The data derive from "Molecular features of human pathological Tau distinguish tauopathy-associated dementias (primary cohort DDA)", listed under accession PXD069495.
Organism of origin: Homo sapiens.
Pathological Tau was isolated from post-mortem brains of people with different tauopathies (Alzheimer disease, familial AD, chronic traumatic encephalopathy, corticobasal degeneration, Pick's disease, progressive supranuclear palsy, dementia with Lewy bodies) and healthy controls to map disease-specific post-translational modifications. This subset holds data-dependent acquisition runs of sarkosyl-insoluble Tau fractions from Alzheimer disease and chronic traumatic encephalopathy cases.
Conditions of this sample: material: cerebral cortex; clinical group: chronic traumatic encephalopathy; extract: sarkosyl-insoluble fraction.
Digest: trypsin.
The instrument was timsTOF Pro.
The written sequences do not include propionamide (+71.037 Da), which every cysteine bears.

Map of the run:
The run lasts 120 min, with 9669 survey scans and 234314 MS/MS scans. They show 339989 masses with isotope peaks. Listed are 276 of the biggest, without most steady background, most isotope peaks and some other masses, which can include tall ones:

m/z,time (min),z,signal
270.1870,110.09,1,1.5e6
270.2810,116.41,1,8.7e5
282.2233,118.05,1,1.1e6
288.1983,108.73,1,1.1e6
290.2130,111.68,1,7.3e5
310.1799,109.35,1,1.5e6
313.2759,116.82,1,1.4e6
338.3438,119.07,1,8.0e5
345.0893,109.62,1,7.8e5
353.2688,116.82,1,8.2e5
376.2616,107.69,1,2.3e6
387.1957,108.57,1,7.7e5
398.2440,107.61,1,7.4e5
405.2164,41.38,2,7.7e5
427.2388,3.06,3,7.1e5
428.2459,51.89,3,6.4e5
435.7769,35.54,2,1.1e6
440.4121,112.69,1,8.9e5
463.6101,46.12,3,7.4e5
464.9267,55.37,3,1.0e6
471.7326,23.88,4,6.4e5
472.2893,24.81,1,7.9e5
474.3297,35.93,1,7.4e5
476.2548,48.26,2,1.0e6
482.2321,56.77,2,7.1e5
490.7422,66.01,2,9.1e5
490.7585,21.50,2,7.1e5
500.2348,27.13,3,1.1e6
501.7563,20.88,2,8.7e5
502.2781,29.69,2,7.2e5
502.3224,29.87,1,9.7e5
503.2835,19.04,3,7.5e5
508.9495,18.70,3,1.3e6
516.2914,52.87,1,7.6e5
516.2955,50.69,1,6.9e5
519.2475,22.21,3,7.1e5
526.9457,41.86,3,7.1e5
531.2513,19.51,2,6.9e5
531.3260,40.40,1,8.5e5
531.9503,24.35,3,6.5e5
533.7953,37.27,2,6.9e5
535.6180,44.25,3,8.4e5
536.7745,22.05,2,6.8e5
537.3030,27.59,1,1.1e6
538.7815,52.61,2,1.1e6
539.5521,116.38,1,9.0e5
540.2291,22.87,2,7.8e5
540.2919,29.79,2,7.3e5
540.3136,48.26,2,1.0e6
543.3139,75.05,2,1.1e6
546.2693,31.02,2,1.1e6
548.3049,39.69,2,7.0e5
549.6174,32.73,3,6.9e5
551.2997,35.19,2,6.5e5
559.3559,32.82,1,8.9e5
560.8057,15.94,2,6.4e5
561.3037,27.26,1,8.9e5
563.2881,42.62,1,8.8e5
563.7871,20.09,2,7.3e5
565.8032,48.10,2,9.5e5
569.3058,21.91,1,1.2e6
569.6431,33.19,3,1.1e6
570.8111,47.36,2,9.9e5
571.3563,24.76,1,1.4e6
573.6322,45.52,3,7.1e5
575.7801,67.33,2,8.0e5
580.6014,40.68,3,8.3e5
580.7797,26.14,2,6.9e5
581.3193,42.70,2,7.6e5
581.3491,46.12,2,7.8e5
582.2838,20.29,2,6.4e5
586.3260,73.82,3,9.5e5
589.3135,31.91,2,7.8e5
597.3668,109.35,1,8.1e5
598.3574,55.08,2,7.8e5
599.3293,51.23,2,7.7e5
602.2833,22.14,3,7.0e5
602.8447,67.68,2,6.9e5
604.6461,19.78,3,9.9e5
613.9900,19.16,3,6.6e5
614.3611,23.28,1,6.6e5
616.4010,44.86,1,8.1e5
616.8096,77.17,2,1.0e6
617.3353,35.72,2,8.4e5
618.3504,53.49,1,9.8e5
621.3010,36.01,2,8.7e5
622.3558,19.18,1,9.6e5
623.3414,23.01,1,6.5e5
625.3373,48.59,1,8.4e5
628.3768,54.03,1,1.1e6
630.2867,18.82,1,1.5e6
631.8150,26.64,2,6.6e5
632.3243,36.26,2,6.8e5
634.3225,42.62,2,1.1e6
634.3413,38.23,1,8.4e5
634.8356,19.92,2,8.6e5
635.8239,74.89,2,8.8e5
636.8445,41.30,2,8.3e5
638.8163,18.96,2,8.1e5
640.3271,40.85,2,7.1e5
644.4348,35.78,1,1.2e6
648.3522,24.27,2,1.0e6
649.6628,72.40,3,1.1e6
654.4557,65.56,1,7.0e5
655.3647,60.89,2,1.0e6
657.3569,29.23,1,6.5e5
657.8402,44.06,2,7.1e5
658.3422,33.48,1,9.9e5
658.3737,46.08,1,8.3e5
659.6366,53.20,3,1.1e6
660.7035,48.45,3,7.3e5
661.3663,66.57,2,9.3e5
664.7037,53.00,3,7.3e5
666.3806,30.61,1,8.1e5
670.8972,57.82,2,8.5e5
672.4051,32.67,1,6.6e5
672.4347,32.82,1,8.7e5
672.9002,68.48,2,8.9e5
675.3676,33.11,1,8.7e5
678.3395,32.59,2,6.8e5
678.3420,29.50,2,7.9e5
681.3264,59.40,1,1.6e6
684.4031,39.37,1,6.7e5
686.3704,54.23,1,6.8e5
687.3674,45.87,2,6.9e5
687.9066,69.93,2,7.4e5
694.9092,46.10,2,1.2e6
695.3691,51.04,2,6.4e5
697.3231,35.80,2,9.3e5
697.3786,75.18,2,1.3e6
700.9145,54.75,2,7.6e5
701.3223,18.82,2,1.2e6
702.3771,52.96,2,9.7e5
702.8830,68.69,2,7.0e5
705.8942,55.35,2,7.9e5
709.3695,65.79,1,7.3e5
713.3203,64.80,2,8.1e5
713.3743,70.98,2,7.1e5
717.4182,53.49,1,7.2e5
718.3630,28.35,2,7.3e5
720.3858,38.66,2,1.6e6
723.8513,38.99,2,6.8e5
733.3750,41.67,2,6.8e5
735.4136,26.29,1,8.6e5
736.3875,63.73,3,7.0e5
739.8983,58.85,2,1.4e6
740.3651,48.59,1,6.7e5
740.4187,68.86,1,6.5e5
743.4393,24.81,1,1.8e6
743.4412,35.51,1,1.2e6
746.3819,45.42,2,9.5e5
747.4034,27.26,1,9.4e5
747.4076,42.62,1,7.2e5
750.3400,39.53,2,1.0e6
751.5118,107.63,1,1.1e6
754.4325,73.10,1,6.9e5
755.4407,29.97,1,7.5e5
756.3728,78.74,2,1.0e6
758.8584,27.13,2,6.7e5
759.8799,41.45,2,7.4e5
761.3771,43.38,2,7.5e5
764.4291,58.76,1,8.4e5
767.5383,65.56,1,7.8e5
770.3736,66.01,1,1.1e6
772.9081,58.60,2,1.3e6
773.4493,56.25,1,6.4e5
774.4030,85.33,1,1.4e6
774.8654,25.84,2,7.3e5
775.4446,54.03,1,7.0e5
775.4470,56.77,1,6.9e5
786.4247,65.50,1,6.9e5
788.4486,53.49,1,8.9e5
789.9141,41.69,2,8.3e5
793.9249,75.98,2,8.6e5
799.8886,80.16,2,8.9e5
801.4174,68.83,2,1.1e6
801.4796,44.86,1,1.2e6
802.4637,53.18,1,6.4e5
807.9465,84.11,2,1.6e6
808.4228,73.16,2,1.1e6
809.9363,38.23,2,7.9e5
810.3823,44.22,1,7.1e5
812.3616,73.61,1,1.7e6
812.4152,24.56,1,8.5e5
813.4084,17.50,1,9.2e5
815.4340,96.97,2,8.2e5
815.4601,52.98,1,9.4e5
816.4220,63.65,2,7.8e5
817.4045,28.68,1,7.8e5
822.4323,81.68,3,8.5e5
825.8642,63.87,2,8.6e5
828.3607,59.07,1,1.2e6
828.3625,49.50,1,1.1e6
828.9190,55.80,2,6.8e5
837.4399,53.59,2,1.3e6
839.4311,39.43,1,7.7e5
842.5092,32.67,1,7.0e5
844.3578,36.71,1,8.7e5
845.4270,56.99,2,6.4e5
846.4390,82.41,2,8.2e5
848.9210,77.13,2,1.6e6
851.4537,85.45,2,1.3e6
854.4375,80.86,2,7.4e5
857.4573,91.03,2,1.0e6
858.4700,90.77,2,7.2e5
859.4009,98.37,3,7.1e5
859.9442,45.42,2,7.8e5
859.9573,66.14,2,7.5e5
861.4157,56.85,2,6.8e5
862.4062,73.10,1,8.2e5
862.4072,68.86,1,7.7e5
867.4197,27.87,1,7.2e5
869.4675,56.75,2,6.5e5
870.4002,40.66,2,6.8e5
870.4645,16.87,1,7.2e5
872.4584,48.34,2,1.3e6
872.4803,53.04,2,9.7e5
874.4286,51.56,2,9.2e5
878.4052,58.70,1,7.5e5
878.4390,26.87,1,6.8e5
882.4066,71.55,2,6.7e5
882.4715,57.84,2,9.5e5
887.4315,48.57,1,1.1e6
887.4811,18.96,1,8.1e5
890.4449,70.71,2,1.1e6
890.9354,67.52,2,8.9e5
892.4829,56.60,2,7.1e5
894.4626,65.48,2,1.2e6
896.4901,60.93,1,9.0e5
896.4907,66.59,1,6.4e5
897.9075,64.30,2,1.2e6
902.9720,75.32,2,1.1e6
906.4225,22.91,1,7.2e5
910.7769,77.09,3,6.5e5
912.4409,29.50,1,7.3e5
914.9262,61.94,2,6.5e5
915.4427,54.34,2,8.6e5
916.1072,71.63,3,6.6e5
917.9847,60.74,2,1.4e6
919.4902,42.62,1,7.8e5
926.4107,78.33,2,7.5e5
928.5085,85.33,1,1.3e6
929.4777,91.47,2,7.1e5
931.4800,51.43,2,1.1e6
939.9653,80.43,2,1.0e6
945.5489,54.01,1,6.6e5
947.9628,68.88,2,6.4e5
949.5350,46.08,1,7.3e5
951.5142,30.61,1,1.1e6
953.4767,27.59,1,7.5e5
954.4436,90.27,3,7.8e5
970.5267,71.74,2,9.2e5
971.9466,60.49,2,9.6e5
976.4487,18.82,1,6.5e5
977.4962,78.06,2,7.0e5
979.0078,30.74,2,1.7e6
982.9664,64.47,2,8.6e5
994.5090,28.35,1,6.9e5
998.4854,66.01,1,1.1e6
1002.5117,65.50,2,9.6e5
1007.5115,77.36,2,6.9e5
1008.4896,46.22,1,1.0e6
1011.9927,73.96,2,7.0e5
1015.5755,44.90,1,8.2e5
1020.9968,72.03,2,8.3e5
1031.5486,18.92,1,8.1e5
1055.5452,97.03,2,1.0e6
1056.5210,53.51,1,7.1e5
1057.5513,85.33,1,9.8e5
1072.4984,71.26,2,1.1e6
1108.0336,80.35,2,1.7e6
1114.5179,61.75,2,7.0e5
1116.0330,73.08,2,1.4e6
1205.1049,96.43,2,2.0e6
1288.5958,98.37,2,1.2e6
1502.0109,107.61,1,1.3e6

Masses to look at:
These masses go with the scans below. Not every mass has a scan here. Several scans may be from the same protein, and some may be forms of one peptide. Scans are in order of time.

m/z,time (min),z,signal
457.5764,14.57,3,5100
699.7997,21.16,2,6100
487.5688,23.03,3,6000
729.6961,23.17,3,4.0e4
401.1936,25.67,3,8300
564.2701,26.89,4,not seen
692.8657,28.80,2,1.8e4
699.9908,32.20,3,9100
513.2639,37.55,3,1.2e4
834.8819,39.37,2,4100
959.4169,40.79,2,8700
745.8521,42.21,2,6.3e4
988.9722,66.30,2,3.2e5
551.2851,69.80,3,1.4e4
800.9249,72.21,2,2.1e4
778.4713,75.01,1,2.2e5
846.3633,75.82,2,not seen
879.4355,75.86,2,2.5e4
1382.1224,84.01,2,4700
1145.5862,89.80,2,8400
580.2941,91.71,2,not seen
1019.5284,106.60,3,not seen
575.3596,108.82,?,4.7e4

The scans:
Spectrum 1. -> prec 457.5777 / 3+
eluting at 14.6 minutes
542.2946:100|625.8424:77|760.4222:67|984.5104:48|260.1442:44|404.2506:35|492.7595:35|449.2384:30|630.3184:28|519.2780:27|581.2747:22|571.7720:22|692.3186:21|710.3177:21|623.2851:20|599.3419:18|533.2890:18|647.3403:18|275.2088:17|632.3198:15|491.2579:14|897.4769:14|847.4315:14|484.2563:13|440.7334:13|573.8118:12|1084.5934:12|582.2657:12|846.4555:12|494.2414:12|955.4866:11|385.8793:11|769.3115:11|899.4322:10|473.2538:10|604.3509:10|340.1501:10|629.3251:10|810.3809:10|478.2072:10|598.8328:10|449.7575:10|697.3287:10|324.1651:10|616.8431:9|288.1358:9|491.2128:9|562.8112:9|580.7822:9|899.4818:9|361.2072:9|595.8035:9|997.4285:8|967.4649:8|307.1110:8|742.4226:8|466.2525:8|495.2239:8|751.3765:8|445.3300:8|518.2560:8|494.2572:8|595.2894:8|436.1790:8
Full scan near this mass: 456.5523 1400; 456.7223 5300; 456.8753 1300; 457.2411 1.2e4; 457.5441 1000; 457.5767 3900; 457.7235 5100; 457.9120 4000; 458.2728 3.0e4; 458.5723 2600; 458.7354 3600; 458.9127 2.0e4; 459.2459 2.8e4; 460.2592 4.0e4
Assigned peaks: y(2) at 275.2088 | y(3) at 404.2506 | y(4) at 519.2780 | y(4) 2+ at 260.1442 | y(5) at 647.3403 | y(5) 2+ at 324.1651 | y(6) at 760.4222 | y(7) at 897.4769 | y(7) 2+ at 449.2384 | y(8) at 984.5104 | y(8) 2+ at 492.7595 | y(9) 2+ at 542.2946 | y(10) 2+ at 598.8328 | b(2) at 288.1358 | b(8) at 967.4649 | y(5)-H2O at 629.3251 | y(5)-NH3 at 630.3184 | y(6)-H2O at 742.4226 | y(7)-NH3 2+ at 440.7334 | y(9)-H2O 2+ at 533.2890
Peptide: CIVSHLQDEKK
Confidence in the match: confident, 99%
Not ruled out: none

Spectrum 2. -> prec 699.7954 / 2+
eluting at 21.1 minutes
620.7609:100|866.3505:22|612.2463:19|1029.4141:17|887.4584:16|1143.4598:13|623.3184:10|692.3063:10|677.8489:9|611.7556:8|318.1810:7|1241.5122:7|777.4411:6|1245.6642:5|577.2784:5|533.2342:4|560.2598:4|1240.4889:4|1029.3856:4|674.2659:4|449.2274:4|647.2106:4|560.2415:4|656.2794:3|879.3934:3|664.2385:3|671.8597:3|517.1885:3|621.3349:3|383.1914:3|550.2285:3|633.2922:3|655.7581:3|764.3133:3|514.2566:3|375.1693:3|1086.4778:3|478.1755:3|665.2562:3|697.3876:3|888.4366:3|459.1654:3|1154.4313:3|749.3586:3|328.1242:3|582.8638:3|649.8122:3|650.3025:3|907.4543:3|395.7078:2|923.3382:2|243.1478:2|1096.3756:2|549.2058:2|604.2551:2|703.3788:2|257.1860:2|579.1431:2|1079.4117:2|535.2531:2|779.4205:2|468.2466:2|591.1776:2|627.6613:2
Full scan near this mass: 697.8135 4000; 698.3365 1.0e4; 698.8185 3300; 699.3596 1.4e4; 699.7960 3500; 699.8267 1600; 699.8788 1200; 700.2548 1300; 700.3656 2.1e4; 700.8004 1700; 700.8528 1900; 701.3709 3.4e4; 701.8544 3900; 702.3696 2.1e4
Assigned peaks: y(3) at 318.1810 | y(5) at 577.2784 | y(6) at 692.3063 | y(7) at 866.3505 | y(8) at 1029.4141 | y(9) at 1143.4598 | y(10) 2+ at 620.7609 | y(11) 2+ at 656.2794 | b(5) at 533.2342 | y(2)-H2O at 243.1478 | y(10)-H2O 2+ at 611.7556 | y(10)-NH3 2+ at 612.2463 | internal-PNY at 375.1693 | internal-PNYCD at 664.2385
Peptide: SAPNYCDQMGNK
Confidence in the match: confident, 99%
Not ruled out: none

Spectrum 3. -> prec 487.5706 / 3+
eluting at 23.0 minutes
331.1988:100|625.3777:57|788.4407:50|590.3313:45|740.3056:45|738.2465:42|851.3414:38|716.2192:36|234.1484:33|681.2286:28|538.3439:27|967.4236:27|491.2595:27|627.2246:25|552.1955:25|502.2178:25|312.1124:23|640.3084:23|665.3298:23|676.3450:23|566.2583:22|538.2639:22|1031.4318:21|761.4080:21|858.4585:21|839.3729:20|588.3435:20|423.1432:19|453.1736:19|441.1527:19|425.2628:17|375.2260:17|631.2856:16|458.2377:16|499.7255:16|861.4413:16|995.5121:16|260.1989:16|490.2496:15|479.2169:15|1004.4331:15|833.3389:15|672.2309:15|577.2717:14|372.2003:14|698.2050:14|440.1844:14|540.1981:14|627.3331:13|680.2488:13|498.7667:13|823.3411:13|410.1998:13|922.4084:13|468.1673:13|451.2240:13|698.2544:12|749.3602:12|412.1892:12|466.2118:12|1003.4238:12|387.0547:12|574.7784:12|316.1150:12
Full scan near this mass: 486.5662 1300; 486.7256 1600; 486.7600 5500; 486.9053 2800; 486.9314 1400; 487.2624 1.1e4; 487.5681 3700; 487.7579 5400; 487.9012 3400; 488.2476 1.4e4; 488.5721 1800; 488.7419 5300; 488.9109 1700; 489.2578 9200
Assigned peaks: y(2) at 234.1484 | y(3) at 331.1988 | y(8) at 858.4585 | y(9) at 995.5121 | b(8) at 1031.4318 | y(11)-H2O 2+ at 640.3084
Peptide: YQCHEEGLVPSK
Confidence in the match: probable, 90%
Not ruled out: none

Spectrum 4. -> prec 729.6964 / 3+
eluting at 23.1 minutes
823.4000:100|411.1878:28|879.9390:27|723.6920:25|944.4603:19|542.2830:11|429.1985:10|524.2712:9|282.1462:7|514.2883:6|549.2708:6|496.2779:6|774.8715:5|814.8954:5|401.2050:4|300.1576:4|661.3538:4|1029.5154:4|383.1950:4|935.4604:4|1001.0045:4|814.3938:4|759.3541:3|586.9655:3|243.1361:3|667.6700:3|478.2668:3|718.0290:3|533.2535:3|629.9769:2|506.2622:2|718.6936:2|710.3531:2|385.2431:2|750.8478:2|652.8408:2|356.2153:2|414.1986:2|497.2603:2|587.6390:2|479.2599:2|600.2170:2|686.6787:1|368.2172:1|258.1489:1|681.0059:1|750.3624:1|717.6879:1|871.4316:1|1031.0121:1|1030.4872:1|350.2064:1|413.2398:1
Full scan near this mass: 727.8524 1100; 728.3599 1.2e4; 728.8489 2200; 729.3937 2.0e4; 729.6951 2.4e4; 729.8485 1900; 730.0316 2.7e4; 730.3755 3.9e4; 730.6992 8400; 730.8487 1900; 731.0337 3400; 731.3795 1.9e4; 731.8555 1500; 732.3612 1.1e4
Assigned peaks: y(16) 3+ at 629.9769 | b(3) at 300.1576 | b(4) at 429.1985 | b(3)-H2O at 282.1462 | b(4)-H2O at 411.1878 | a(4) at 401.2050 | parent-H2O 3+ at 723.6920
Peptide: GLEEVQWCLEQLLTSPSPS
Confidence in the match: possible, 60%
Not ruled out: none

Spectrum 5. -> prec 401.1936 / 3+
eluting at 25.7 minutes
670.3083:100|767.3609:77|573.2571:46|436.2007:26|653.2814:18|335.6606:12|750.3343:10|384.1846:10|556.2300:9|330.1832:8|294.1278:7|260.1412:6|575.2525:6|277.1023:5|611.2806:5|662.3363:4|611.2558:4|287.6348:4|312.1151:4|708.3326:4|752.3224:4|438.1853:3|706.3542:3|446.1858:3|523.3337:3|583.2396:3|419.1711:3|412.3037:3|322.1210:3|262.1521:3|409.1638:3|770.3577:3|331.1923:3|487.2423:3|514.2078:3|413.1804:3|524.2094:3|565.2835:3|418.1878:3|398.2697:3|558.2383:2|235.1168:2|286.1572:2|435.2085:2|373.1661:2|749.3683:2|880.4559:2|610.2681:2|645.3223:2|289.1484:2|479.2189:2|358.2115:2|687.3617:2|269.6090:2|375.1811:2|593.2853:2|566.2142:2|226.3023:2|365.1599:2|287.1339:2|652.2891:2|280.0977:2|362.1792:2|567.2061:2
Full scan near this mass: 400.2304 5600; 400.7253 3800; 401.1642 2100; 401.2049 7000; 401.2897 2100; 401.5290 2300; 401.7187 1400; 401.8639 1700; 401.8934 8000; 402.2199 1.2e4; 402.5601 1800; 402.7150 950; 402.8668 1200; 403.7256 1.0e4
Assigned peaks: y(2) at 262.1521 | y(3) at 436.2007 | y(4) at 573.2571 | y(4) 2+ at 287.1339 | y(5) at 670.3083 | y(5) 2+ at 335.6606 | y(6) at 767.3609 | y(6) 2+ at 384.1846 | y(7) at 880.4559 | y(3)-H2O at 418.1878 | y(3)-NH3 at 419.1711 | y(4)-NH3 at 556.2300 | y(5)-H2O at 652.2891 | y(5)-NH3 at 653.2814 | y(6)-NH3 at 750.3343 | y(6)-H2O 2+ at 375.1811 | internal-HC at 312.1151 | internal-PHC at 409.1638
Peptide: GYTLPPHCSR
Confidence in the match: probable, 90%
Not ruled out: none

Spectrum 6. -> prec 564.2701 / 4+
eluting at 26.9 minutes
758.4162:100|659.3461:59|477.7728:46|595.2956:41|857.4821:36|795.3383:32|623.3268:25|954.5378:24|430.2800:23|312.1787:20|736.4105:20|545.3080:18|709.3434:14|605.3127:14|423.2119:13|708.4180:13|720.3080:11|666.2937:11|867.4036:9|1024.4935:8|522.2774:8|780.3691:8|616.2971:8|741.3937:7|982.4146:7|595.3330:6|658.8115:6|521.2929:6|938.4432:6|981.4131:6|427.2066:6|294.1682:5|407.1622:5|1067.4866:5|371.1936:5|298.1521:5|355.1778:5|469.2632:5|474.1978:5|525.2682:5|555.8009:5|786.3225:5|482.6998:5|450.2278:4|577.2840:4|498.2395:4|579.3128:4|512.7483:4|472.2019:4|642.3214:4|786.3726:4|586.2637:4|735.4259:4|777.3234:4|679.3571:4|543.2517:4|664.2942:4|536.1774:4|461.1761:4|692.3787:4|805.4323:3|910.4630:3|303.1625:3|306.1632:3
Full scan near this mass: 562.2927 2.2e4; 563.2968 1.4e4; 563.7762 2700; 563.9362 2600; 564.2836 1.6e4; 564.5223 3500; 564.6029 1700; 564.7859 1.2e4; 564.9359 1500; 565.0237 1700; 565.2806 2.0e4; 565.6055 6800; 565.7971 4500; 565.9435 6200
Assigned peaks: y(2) at 312.1787 | y(3) at 427.2066 | y(4) at 498.2395 | y(5) at 595.2956 | y(5) 2+ at 298.1521 | y(6) at 709.3434 | y(6) 2+ at 355.1778 | y(7) at 780.3691 | y(8) at 867.4036 | y(9) at 938.4432 | y(10) at 1067.4866 | b(2) at 294.1682 | b(3) at 423.2119 | b(4) at 522.2774 | b(5) at 623.3268 | b(6) at 736.4105 | b(7) at 910.4630 | b(8) at 1024.4935 | b(8) 2+ at 512.7483 | b(10) 2+ at 658.8115 | b(15) 3+ at 586.2637 | y(5)-H2O at 577.2840 | y(12)-NH3 2+ at 664.2942 | b(5)-H2O at 605.3127 | b(5)-H2O 2+ at 303.1625 | a(5) at 595.3330 | a(6) at 708.4180
Peptide: RHEVTICNYEASANPADHR
Confidence in the match: confident, 99%
Not ruled out: none

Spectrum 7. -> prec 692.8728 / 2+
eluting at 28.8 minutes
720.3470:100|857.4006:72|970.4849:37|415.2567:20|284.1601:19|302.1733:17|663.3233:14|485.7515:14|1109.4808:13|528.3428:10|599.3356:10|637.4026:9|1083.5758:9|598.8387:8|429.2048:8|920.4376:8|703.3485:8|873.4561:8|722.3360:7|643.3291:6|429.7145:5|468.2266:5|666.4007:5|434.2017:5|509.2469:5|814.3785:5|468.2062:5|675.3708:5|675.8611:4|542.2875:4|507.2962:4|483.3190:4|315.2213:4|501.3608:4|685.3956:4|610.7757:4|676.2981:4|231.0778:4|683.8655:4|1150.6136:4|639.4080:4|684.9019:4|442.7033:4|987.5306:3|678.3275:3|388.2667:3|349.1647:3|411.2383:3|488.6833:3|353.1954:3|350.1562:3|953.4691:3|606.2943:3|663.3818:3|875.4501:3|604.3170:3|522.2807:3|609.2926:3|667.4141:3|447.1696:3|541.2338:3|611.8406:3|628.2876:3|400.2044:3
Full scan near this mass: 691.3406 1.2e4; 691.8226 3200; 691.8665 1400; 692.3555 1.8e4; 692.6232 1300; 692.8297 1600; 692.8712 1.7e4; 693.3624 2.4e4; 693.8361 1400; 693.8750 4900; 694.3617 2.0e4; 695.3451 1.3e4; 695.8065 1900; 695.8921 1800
Assigned peaks: y(2) at 349.1647 | y(5) at 606.2943 | y(6) at 663.3233 | y(7) at 720.3470 | y(8) at 857.4006 | y(8) 2+ at 429.2048 | y(9) at 970.4849 | y(9) 2+ at 485.7515 | y(10) at 1083.5758 | y(10) 2+ at 542.2875 | y(11) 2+ at 598.8387 | b(3) at 302.1733 | b(4) at 415.2567 | b(5) at 528.3428 | y(9)-NH3 at 953.4691 | b(3)-H2O at 284.1601 | parent-H2O 2+ at 683.8655 | y(11) 2+ isotope at 599.3356
Peptide: STLILHGGGTVCR
Confidence in the match: confident, 99%
Not ruled out: none

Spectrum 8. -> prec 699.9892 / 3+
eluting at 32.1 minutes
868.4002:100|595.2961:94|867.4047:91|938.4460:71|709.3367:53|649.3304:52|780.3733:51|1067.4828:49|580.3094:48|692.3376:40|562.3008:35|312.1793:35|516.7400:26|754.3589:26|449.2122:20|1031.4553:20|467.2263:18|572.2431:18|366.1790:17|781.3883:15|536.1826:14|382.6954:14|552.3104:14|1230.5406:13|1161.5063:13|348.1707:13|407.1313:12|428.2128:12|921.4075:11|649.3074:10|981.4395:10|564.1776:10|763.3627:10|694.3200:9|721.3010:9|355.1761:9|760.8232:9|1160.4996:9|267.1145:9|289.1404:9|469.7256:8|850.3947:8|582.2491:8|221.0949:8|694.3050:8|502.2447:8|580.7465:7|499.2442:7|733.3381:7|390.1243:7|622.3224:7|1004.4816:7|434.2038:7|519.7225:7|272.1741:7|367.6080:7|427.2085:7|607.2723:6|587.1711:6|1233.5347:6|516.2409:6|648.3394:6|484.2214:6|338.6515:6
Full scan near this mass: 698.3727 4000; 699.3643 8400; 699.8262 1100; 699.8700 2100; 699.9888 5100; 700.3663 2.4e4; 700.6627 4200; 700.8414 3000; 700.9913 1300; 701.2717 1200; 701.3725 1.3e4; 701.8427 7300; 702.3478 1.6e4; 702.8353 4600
Against scan 6, this peptide measures about 156.11 Da lighter. The peaks in common include that scan's y(3), y(5), y(6), y(6) 2+, y(7), y(8), y(9) and y(10). Moved by the same mass: scan 6's b(4) to 366.1790 (b(3) here), b(5) to 467.2263 (b(4) here), b(6) to 580.3094 (b(5) here), b(7) to 754.3589 (b(6) here), b(8) to 868.4002 (b(7) here).
Assigned peaks: y(2) at 312.1793 | y(3) at 427.2085 | y(5) at 595.2961 | y(6) at 709.3367 | y(6) 2+ at 355.1761 | y(7) at 780.3733 | y(8) at 867.4047 | y(8) 2+ at 434.2038 | y(9) at 938.4460 | y(9) 2+ at 469.7256 | y(10) at 1067.4828 | y(11) at 1230.5406 | b(3) at 366.1790 | b(4) at 467.2263 | b(5) at 580.3094 | b(6) at 754.3589 | b(7) at 868.4002 | b(8) at 1031.4553 | b(8) 2+ at 516.2409 | b(9) at 1160.4996 | b(9) 2+ at 580.7465 | y(5)-H2O 2+ at 289.1404 | y(7)-NH3 at 763.3627 | y(9)-NH3 at 921.4075 | b(3)-H2O at 348.1707 | b(4)-H2O at 449.2122 | b(5)-H2O at 562.3008 | b(7)-H2O at 850.3947 | b(9)-NH3 2+ at 572.2431 | b(10)-H2O 2+ at 607.2723 | a(5) at 552.3104 | parent-NH3 3+ at 694.3050
Peptide: HEVTICNYEASANPADHR
Confidence in the match: confident, 99%
Not ruled out: none

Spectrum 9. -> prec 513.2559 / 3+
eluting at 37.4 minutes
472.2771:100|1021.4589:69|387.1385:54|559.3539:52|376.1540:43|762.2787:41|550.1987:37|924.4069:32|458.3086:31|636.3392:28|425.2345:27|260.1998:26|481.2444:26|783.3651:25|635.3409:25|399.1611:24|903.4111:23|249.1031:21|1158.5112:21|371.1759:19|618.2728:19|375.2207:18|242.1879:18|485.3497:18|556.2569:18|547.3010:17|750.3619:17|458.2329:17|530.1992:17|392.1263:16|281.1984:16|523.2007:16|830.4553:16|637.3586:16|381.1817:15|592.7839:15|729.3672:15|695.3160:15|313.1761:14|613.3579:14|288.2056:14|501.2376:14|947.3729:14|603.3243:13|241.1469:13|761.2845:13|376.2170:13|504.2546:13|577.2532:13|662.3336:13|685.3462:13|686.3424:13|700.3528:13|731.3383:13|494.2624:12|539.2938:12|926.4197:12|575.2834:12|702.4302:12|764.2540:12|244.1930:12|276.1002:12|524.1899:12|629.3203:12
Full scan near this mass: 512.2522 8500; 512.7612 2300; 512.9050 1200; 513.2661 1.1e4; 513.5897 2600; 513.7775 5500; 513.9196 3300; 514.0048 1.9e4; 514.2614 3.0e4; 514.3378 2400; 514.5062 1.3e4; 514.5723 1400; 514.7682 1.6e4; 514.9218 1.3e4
Assigned peaks: y(2) at 260.1998 | y(3) at 375.2207 | y(4) at 472.2771 | y(5) at 635.3409 | y(6) at 750.3619 | y(7) at 924.4069 | y(8) at 1021.4589 | y(9) 2+ at 575.2834 | b(2) at 276.1002 | b(7) at 903.4111 | y(2)-H2O at 242.1879 | b(3)-H2O at 371.1759 | internal-PCDY at 550.1987 | internal-PCDYPD at 762.2787
Peptide: CTLKPCDYPDIK
Confidence in the match: confident, 99%
Not ruled out: none

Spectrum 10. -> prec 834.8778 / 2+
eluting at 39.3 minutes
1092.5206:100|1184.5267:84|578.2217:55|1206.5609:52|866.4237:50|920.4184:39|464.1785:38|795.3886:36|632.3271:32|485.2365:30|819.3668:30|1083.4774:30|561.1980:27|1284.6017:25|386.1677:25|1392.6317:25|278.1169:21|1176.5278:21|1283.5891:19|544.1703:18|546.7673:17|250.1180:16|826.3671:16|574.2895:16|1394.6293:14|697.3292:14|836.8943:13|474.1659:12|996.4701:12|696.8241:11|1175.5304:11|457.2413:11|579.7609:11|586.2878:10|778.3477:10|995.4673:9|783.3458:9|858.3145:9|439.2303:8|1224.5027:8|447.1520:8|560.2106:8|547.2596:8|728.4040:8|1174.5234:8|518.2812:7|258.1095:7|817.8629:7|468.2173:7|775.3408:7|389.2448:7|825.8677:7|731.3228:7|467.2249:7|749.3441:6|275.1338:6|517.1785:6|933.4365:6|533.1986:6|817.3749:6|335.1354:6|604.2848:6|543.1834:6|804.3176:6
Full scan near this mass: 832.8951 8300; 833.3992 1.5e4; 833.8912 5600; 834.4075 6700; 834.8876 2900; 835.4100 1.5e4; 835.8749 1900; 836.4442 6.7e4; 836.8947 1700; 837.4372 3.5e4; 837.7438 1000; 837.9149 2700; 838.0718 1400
Assigned peaks: y(4) at 574.2895 | y(6) at 819.3668 | y(7) at 920.4184 | y(8) at 1083.4774 | y(9) at 1184.5267 | y(10) at 1283.5891 | b(3) at 258.1095 | b(4) at 386.1677 | b(5) at 485.2365 | b(6) at 586.2878 | b(7) at 749.3441 | y(11)-NH3 at 1394.6293 | y(11)-H2O 2+ at 697.3292 | b(5)-H2O at 467.2249 | b(5)-NH3 at 468.2173 | b(7)-H2O at 731.3228 | a(5) at 457.2413 | parent-H2O 2+ at 825.8677 | parent-NH3 2+ at 826.3671 | y(10) isotope at 1284.6017
Peptide: AGEQVTYTCATYYK
Confidence in the match: confident, 99%
Not ruled out: none
Probable second peptide in the scan: NYGENPEAYNEELK, 2+, precursor 835.37. Ions: b(3) at 335.1354 | b(4) at 464.1785 | y(4) at 518.2812 | b(5) at 578.2217 | y(5) at 632.3271 | y(6) at 795.3886 | b(7) at 804.3176 | y(7) at 866.4237 | y(8) at 995.4673 | y(9) at 1092.5206 | y(10) at 1206.5609 | y(12) at 1392.6317

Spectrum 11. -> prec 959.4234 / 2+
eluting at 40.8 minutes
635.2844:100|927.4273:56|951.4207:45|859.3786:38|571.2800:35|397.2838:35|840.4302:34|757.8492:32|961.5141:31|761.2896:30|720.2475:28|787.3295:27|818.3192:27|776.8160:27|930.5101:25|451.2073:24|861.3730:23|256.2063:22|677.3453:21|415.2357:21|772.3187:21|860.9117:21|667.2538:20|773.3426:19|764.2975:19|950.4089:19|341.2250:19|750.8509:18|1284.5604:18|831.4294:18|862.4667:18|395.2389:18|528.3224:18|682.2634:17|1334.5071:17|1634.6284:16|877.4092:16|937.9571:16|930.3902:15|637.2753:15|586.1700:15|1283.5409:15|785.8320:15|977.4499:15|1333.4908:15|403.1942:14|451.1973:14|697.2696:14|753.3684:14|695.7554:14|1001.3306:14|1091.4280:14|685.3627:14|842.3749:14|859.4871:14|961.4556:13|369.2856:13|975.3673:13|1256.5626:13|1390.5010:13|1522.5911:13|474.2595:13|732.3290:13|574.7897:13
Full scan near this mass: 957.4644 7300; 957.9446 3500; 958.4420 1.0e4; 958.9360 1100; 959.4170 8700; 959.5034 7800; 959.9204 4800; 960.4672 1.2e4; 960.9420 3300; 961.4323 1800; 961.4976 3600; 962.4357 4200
Assigned peaks: y(3) at 451.1973 | y(5) at 635.2844 | y(7) at 859.3786 | y(11) at 1333.4908 | y(11) 2+ at 667.2538 | y(12) at 1390.5010 | y(12) 2+ at 695.7554 | y(13) 2+ at 761.2896 | y(14) at 1634.6284 | b(4) at 397.2838 | b(5) at 528.3224 | b(12) at 1283.5409 | y(5)-CH4SO at 571.2800 | a(3) at 256.2063 | a(4) at 369.2856 | parent-CH4SO 2+ at 927.4273 | parent-H2O 2+ at 950.4089 | internal-IIMG at 415.2357
Peptide: GIIIMGEDDDSHPSEM[Oxidation]R
Confidence in the match: probable, 90%
Not ruled out: none

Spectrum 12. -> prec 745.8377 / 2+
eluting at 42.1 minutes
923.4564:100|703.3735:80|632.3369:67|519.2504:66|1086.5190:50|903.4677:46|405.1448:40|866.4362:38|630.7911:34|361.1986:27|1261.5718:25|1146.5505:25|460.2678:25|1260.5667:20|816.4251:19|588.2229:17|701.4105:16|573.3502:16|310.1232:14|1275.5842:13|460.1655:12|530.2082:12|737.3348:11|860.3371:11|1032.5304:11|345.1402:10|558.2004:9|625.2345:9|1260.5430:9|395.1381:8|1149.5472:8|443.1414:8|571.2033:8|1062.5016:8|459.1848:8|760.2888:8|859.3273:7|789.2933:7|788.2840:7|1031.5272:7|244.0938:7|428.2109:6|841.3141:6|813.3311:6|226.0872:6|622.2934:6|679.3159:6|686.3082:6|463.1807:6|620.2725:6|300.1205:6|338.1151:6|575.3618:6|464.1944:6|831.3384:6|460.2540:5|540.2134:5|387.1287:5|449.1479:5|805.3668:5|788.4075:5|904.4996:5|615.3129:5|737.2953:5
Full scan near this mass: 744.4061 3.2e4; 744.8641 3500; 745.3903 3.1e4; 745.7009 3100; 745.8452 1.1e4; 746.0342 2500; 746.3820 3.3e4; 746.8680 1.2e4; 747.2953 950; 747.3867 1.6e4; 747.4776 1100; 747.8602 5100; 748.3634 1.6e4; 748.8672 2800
Assigned peaks: y(5) at 519.2504 | y(6) at 632.3369 | y(7) at 703.3735 | y(8) at 866.4362 | y(9) at 923.4564 | y(10) at 1086.5190 | y(11) at 1260.5667 | y(11) 2+ at 630.7911 | b(3) at 405.1448 | b(5) at 625.2345 | b(6) at 788.2840 | b(7) at 859.3273 | y(6)-NH3 at 615.3129 | y(12)-H2O 2+ at 686.3082 | b(3)-H2O at 387.1287 | b(7)-H2O at 841.3141 | a(7) at 831.3384 | internal-GDA at 244.0938 | internal-CY-CO at 310.1232 | internal-CY at 338.1151 | internal-GDAT at 345.1402 | internal-CYG at 395.1381 | internal-CYGY at 558.2004 | y(11) isotope at 1261.5718
Peptide: TECYGYALGDATR
Confidence in the match: confident, 99%
Not ruled out: none

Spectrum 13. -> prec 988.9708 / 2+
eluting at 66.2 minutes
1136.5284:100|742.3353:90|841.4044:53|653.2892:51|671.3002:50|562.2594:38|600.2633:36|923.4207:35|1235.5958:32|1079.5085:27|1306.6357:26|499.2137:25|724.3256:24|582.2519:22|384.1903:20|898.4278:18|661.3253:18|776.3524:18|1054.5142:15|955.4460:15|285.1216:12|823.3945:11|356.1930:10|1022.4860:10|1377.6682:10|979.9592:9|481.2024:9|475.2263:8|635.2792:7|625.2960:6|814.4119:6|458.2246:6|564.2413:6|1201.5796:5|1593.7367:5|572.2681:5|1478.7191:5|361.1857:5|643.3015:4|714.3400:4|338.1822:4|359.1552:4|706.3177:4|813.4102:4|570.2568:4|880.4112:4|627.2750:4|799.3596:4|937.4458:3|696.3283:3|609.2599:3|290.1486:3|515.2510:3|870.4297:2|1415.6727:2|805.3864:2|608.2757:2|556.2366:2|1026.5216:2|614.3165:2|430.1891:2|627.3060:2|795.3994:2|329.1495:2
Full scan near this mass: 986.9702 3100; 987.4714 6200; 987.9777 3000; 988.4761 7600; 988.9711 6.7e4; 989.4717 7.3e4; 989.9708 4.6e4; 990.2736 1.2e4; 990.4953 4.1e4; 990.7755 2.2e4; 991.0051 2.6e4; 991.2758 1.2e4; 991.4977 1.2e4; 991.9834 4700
Assigned peaks: y(2) at 290.1486 | y(3) at 361.1857 | y(4) at 475.2263 | y(5) at 562.2594 | y(6) at 661.3253 | y(7) at 776.3524 | y(8) at 923.4207 | y(9) at 1022.4860 | y(10) at 1079.5085 | b(7) at 570.2568 | b(11) at 898.4278 | b(12) at 955.4460 | b(13) at 1054.5142 | b(14) at 1201.5796 | b(16) at 1415.6727 | b(11)-H2O at 880.4112 | b(12)-H2O at 937.4458 | a(11) at 870.4297 | a(13) at 1026.5216 | parent-H2O 2+ at 979.9592 | internal-DTAA at 359.1552
Peptide: GT[Dehydrated]GGVDTAAVSGVFDVSNADR
Confidence in the match: unlikely, 15%
Not ruled out: GT[Dehydrated]GGVDTAAVGSVFDVSNADR (unlikely, 5%); GTGGVDT[Dehydrated]AAVGSVFDVSNADR (unlikely, 5%)

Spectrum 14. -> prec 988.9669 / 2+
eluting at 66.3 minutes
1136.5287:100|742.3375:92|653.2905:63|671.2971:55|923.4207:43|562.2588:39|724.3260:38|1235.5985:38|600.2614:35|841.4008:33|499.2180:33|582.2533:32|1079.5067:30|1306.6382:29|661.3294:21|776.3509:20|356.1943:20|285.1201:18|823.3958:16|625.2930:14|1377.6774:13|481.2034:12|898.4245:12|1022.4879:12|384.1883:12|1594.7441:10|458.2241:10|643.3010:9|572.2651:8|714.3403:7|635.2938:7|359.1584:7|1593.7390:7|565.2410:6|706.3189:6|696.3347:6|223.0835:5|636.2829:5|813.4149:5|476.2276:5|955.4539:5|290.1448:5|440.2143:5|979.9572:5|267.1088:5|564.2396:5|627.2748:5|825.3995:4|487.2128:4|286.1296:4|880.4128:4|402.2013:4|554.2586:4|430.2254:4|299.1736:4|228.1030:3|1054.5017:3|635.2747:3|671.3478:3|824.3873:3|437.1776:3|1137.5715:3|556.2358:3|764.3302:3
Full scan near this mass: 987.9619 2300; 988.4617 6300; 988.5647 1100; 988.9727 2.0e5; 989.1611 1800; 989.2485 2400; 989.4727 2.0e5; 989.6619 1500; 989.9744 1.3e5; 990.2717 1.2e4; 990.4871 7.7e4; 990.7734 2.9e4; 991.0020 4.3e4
Assigned peaks: y(2) at 290.1448 | y(5) at 562.2588 | y(6) at 661.3294 | y(7) at 776.3509 | y(8) at 923.4207 | y(9) at 1022.4879 | y(10) at 1079.5067 | b(6) at 487.2128 | b(11) at 898.4245 | b(12) at 955.4539 | b(11)-H2O at 880.4128 | parent-H2O 2+ at 979.9572
Peptide: GTGGVDT[Dehydrated]AAVSGVFDVSNADR
Confidence in the match: unlikely, 15%
Not ruled out: GTGGVDT[Dehydrated]AAVGSVFDVSNADR (unlikely, 10%); GTGGVDTAAVGS[Dehydrated]VFDVSNADR (unlikely, 5%)

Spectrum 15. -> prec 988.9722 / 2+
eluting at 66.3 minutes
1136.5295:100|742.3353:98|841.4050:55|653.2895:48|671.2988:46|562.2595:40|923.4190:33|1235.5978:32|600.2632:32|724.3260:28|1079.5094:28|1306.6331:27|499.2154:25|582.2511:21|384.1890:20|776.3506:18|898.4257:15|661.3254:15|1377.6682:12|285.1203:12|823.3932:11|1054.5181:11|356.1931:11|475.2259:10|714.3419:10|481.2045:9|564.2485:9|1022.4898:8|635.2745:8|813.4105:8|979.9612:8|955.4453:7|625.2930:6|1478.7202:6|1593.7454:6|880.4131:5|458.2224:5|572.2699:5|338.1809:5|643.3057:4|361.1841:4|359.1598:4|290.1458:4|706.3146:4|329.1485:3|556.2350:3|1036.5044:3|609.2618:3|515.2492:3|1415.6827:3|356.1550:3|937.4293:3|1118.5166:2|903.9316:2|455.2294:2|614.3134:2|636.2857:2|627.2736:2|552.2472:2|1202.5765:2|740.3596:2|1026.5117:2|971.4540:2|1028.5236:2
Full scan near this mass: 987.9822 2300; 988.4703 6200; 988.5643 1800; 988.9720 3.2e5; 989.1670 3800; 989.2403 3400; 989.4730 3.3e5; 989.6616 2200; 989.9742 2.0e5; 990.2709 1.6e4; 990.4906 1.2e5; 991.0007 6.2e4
Assigned peaks: y(2) at 290.1458 | y(3) at 361.1841 | y(4) at 475.2259 | y(5) at 562.2595 | y(6) at 661.3254 | y(7) at 776.3506 | y(8) at 923.4190 | y(9) at 1022.4898 | b(12) at 955.4453 | b(13) at 1054.5181 | b(16) at 1415.6827 | b(7)-H2O at 552.2472 | b(12)-H2O at 937.4293 | b(13)-H2O at 1036.5044 | parent-H2O 2+ at 979.9612
Peptide: GT[Dehydrated]GGVDTAAVGSVFDVSNADR
Confidence in the match: unlikely, 15%
Not ruled out: GTGGVDT[Dehydrated]AAVGSVFDVSNADR (unlikely, 10%); GTGGVD[Dehydrated]TAAVGSVFDVSNADR (unlikely, 5%)
The site of the modification is ambiguous.

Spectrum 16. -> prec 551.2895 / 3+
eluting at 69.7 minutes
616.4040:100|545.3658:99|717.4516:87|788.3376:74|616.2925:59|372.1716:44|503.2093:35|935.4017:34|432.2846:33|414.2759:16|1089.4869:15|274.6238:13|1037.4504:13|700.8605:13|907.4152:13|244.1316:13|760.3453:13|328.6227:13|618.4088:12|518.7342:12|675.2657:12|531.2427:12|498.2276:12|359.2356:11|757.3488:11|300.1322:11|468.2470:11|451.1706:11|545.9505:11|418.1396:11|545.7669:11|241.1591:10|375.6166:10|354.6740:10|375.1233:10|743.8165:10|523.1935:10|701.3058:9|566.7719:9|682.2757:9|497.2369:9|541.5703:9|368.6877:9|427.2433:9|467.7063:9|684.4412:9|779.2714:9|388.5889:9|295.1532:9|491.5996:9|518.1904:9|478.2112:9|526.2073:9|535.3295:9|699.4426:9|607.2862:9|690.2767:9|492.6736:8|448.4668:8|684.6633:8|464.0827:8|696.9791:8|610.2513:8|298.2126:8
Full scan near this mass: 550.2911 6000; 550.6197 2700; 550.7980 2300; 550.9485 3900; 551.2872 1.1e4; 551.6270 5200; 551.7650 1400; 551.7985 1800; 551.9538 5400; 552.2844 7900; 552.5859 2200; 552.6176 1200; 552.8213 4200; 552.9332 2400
Assigned peaks: y(4) at 432.2846 | y(5) at 545.3658 | y(6) at 616.4040 | y(7) at 717.4516 | y(7) 2+ at 359.2356 | b(3) at 372.1716 | b(4) at 503.2093 | b(5) at 616.2925 | b(7) at 788.3376 | b(8) at 935.4017 | b(9) 2+ at 518.7342 | y(4)-H2O at 414.2759 | y(7)-H2O at 699.4426 | y(13)-NH3 2+ at 700.8605 | b(10)-H2O at 1089.4869 | a(7) at 760.3453 | a(8) at 907.4152 | internal-LAL at 298.2126
Peptide: YAHMIN[Deamidated]GFTALALTK
Confidence in the match: probable, 95%
Not ruled out: none

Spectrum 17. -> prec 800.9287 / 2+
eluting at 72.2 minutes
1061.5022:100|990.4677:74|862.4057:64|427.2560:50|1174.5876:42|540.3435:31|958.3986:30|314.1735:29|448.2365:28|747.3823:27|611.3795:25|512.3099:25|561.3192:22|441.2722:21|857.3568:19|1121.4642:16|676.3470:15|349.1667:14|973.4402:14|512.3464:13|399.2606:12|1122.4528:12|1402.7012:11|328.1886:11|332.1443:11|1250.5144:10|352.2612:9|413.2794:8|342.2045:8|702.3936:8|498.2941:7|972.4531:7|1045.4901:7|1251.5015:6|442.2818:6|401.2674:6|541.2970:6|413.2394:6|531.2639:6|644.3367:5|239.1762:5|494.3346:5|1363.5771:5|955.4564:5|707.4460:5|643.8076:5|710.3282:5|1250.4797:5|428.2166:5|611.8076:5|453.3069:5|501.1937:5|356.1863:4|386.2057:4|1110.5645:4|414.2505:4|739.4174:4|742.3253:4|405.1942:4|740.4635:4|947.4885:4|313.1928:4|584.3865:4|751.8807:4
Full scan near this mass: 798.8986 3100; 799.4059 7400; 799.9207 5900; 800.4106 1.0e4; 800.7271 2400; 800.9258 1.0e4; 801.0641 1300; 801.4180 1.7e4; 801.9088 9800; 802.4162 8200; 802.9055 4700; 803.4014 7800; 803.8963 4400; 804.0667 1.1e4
Assigned peaks: y(2) at 349.1667 | y(3) at 448.2365 | y(4) at 561.3192 | y(5) at 676.3470 | y(6) at 747.3823 | y(7) at 862.4057 | y(8) at 990.4677 | y(9) at 1061.5022 | y(9) 2+ at 531.2639 | y(10) at 1174.5876 | y(11) 2+ at 644.3367 | y(12) at 1402.7012 | b(3) at 314.1735 | b(4) at 427.2560 | b(5) at 540.3435 | b(6) at 611.3795 | y(2)-NH3 at 332.1443 | y(8)-H2O at 972.4531 | y(8)-NH3 at 973.4402 | a(4) at 399.2606 | a(5) at 512.3464 | internal-VDL at 328.1886 | internal-DLL at 342.2045 | internal-DLLA at 413.2394 | internal-LAQD at 428.2166 | internal-VDLL at 441.2722
Peptide: VVDLLAQDADIVCR
Confidence in the match: confident, 99%
Not ruled out: none

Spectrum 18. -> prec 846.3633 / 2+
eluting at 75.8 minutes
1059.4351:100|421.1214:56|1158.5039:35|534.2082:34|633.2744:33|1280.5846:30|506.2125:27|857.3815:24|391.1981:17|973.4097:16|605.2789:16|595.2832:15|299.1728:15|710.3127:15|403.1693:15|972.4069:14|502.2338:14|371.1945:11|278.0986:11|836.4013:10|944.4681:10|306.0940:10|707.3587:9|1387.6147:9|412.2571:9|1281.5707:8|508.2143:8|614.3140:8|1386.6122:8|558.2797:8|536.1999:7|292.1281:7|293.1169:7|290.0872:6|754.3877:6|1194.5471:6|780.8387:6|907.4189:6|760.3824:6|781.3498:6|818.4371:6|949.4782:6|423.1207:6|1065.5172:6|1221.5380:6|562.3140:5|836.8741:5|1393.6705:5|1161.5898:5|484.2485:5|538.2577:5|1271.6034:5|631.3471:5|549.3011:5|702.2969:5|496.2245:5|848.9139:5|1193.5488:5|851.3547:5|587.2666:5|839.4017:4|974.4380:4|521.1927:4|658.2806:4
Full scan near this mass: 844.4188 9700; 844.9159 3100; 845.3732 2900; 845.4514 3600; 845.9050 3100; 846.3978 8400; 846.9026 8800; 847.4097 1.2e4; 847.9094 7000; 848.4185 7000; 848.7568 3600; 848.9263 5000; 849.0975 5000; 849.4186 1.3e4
Assigned peaks: y(3) at 391.1981 | y(4) at 538.2577 | y(5) at 595.2832 | y(6) at 710.3127 | y(7) at 857.3815 | y(8) at 972.4069 | y(9) at 1059.4351 | y(10) at 1158.5039 | y(11) at 1271.6034 | y(12) at 1386.6122 | y(13) 2+ at 780.8387 | b(2) at 306.0940 | b(3) at 421.1214 | b(4) at 534.2082 | b(5) at 633.2744 | b(6)-H2O at 702.2969 | a(2) at 278.0986 | a(4) at 506.2125 | a(5) at 605.2789 | internal-GFS at 292.1281 | internal-CDLV at 502.2338 | y(8) isotope at 973.4097 | y(12) isotope at 1387.6147
Peptide: MCDLVSDFDGFSER
Confidence in the match: confident, 99%
Not ruled out: none

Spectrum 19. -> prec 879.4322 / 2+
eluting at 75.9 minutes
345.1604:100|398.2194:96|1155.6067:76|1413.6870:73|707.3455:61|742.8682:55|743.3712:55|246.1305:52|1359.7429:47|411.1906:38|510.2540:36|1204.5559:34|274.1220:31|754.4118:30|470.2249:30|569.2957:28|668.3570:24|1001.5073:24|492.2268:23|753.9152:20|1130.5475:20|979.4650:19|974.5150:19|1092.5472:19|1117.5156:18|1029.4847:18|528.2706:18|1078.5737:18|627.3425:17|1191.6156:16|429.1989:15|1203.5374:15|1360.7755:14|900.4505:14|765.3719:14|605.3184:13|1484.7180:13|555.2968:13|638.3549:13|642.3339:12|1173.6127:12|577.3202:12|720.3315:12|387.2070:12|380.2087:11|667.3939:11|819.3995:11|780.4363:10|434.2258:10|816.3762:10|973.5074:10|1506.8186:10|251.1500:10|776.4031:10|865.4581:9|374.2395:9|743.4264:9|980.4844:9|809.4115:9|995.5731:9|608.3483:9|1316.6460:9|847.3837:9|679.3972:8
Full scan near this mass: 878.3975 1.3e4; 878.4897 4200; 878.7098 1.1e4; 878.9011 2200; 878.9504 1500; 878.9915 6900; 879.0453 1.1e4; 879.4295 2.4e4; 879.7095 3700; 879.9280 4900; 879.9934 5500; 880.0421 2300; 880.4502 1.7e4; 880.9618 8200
Assigned peaks: y(6) at 638.3549 | y(8) at 900.4505 | y(9) at 1029.4847 | y(11) at 1203.5374 | y(12) at 1316.6460 | y(13) at 1413.6870 | y(13) 2+ at 707.3455 | y(14) at 1484.7180 | y(14) 2+ at 742.8682 | b(2) at 274.1220 | b(3) at 345.1604 | b(5) at 555.2968 | b(6) at 642.3339 | a(2) at 246.1305 | y(14) 2+ isotope at 743.3712
Peptide: CVAPLSSEDFFLSGSK
Confidence in the match: confident, 99%
Not ruled out: none
Probable second peptide in the scan: IHFPLATYAPVISAEK, 2+, precursor 878.99. Ions: b(2) at 251.1500 | b(3) at 398.2194 | y(4) at 434.2258 | b(6) at 679.3972 | y(7) at 743.4264 | b(7) at 780.4363 | y(10) at 1078.5737 | y(14) at 1506.8186

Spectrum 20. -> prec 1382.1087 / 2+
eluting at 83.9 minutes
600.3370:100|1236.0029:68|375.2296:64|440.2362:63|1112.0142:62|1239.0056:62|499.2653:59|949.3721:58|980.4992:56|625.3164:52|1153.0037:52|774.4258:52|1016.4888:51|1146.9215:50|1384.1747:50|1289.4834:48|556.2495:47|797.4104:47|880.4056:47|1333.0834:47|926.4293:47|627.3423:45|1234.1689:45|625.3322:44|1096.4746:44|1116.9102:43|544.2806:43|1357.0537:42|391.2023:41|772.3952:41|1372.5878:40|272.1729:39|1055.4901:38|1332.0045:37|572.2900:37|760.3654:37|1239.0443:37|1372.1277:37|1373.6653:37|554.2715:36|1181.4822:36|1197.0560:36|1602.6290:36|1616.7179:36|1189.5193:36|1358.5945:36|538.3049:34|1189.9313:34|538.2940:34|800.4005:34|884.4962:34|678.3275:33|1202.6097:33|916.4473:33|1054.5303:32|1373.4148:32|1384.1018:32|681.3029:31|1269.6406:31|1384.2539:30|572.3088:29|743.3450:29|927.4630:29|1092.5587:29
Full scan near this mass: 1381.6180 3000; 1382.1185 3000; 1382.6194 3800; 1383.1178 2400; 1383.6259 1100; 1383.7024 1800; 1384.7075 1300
Assigned peaks: y(3) at 375.2296 | y(4) at 538.2940 | y(5) at 625.3322 | y(6) at 772.3952 | y(18) 2+ at 1096.4746 | b(5) at 572.2900 | b(8) at 926.4293 | b(4)-H2O at 440.2362 | b(5)-H2O at 554.2715 | b(9)-H2O at 1055.4901
Peptide: VWTANPQQ[Deamidated]FVEDEDDDTFSYTVR
Confidence in the match: possible, 45%
Not ruled out: VWTANPQ[Deamidated]QFVEDEDDDTFSYTVR (unlikely, 15%)
The site of the modification is ambiguous.

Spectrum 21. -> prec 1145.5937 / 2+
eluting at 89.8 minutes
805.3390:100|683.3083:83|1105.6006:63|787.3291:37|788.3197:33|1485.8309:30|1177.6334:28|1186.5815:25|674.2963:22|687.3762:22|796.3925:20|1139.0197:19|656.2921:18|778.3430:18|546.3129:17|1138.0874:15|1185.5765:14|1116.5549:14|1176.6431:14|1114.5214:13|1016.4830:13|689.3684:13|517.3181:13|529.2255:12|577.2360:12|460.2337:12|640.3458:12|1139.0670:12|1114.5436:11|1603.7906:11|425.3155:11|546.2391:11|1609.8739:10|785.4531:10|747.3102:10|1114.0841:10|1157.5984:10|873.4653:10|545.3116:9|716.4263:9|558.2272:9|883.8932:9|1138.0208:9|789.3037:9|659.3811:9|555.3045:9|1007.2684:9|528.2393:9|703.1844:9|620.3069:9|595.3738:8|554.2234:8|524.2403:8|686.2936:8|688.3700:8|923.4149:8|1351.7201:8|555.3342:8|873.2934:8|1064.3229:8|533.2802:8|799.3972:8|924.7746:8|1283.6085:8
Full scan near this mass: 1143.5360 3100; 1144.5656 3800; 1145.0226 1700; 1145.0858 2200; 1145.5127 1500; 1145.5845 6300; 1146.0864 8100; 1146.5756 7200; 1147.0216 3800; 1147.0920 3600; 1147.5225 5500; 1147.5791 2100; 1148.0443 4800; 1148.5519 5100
Assigned peaks: y(5) at 683.3083 | y(6) at 796.3925 | y(9) at 1105.6006 | y(10) at 1176.6431 | y(13) at 1485.8309 | b(5) at 546.2391 | b(6) at 674.2963 | b(7) at 805.3390 | b(10) at 1114.5436 | b(11) at 1185.5765 | b(5)-H2O at 528.2393 | b(6)-H2O at 656.2921 | b(7)-H2O at 787.3291 | b(7)-NH3 at 788.3197
Peptide: EVTDTQMPLVAPVILPEM[Oxidation]YK
Confidence in the match: probable, 90%
Not ruled out: none

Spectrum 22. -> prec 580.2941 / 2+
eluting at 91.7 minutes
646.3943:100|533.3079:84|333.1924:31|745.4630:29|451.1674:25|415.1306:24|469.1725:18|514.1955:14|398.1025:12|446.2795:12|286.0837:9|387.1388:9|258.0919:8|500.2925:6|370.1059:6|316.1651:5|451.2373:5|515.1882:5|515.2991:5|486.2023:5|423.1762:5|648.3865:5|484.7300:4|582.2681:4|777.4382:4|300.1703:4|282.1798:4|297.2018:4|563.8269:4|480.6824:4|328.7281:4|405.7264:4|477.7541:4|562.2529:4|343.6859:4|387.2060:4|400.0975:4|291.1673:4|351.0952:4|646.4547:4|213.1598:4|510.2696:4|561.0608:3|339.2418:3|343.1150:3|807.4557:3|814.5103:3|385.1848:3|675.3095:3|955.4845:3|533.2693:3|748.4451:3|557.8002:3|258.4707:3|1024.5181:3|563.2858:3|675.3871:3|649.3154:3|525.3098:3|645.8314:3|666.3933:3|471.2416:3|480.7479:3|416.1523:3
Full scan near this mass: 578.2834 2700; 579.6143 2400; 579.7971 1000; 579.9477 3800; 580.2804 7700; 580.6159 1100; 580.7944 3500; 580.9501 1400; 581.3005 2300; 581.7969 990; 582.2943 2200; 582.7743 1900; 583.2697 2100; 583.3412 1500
Assigned peaks: none made
Peptide: no reliable match

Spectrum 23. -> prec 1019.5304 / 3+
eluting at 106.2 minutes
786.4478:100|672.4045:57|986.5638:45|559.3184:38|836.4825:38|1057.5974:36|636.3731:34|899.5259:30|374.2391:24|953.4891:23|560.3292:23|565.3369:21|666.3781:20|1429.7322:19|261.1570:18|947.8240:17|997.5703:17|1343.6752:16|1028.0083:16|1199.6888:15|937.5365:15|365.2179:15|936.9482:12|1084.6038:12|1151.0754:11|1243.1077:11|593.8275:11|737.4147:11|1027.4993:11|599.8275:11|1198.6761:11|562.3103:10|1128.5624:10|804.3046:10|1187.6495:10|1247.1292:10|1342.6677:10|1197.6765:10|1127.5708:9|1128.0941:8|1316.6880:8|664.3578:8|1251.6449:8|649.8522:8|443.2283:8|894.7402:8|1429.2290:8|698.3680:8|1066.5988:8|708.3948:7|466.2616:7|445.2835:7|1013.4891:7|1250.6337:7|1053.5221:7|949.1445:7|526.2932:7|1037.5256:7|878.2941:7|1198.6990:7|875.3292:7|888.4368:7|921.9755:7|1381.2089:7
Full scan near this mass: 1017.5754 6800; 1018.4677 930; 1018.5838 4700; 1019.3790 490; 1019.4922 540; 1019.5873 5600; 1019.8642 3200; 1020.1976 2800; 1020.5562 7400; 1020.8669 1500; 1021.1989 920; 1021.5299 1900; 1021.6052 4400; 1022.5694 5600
Assigned peaks: y(2) at 261.1570 | y(3) at 374.2391 | y(4) at 560.3292 | y(6) at 836.4825 | y(17) 2+ at 1028.0083 | b(7) at 786.4478 | y(19)-NH3 2+ at 1127.5708
Peptide: ESVIFIPESFM[Oxidation]PSVSPLAVCIYWINK
Confidence in the match: possible, 45%
Not ruled out: TLPGTPGTTPPAASSSRGGEPGPGPLPRSLSR selected as M+1 (unlikely, 10%)
The evidence is split between these peptides.
Probable second peptide in the scan: TVPPAVTGITFLSGGQSEEEASINLNAINK, 3+, precursor 1019.86. Ions: y(4) at 445.2835 | b(6) at 565.3369 | y(6) at 672.4045 | b(10) at 937.5365 | y(9) at 986.5638

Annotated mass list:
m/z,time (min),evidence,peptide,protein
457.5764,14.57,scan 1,CIVSHLQDEKK,LAMB2
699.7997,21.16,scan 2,SAPNYCDQMGNK,PPP5C
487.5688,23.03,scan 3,YQCHEEGLVPSK,LAMB2
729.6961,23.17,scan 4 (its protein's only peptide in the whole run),GLEEVQWCLEQLLTSPSPS (uncertain),"FBXL6, if the peptide is right (rests on one peptide)"
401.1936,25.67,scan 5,GYTLPPHCSR,CKM
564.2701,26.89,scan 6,RHEVTICNYEASANPADHR,PITHD1
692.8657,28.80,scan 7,STLILHGGGTVCR,TERF2IP
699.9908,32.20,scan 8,HEVTICNYEASANPADHR,PITHD1
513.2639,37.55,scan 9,CTLKPCDYPDIK,CFH
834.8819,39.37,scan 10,AGEQVTYTCATYYK,CFH
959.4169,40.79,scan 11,GIIIMGEDDDSHPSEM[Oxidation]R,PITHD1
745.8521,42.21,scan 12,TECYGYALGDATR,PPP5C
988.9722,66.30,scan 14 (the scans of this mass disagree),GTGGVDT[Dehydrated]AAVSGVFDVSNADR (only a guess),-
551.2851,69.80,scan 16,YAHMIN[Deamidated]GFTALALTK,ADSS2
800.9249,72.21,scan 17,VVDLLAQDADIVCR,ADSS2
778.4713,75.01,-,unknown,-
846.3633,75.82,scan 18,MCDLVSDFDGFSER,ADSS2
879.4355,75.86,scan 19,CVAPLSSEDFFLSGSK,WDR81
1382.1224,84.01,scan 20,VWTANPQQ[Deamidated]FVEDEDDDTFSYTVR (only a guess),"IPO9, if the peptide is right"
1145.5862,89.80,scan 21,EVTDTQMPLVAPVILPEM[Oxidation]YK,IPO9
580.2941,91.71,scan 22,unknown,-
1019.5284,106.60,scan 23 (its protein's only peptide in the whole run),ESVIFIPESFM[Oxidation]PSVSPLAVCIYWINK (only a guess),"BTN2A1, if the peptide is right (rests on one peptide)"
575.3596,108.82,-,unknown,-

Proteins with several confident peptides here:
- Scans 1 and 3: 2 peptides of Laminin subunit beta-2 (LAMB2, P55268). These scans cover residues 77-87 and 747-758 of its 1798 residues.
- Scans 2 and 12: 2 peptides of Serine/threonine-protein phosphatase 5 (PPP5C, P53041). These scans cover residues 75-87 and 447-458 of its 499 residues.
- Scans 6, 8 and 11: 3 peptides of PITH domain-containing protein 1 (PITHD1, Q9GZP4). These scans cover residues 90-106 and 181-199 of its 211 residues.
- Scans 9 and 10: 2 peptides of Complement factor H (CFH, P08603). These scans cover residues 320-331 and 1010-1023 of its 1231 residues.
- Scans 16, 17 and 18: 3 peptides of Adenylosuccinate synthetase isozyme 2 (ADSS2, P30520). These scans cover residues 46-59, 181-194 and 348-362 of its 456 residues.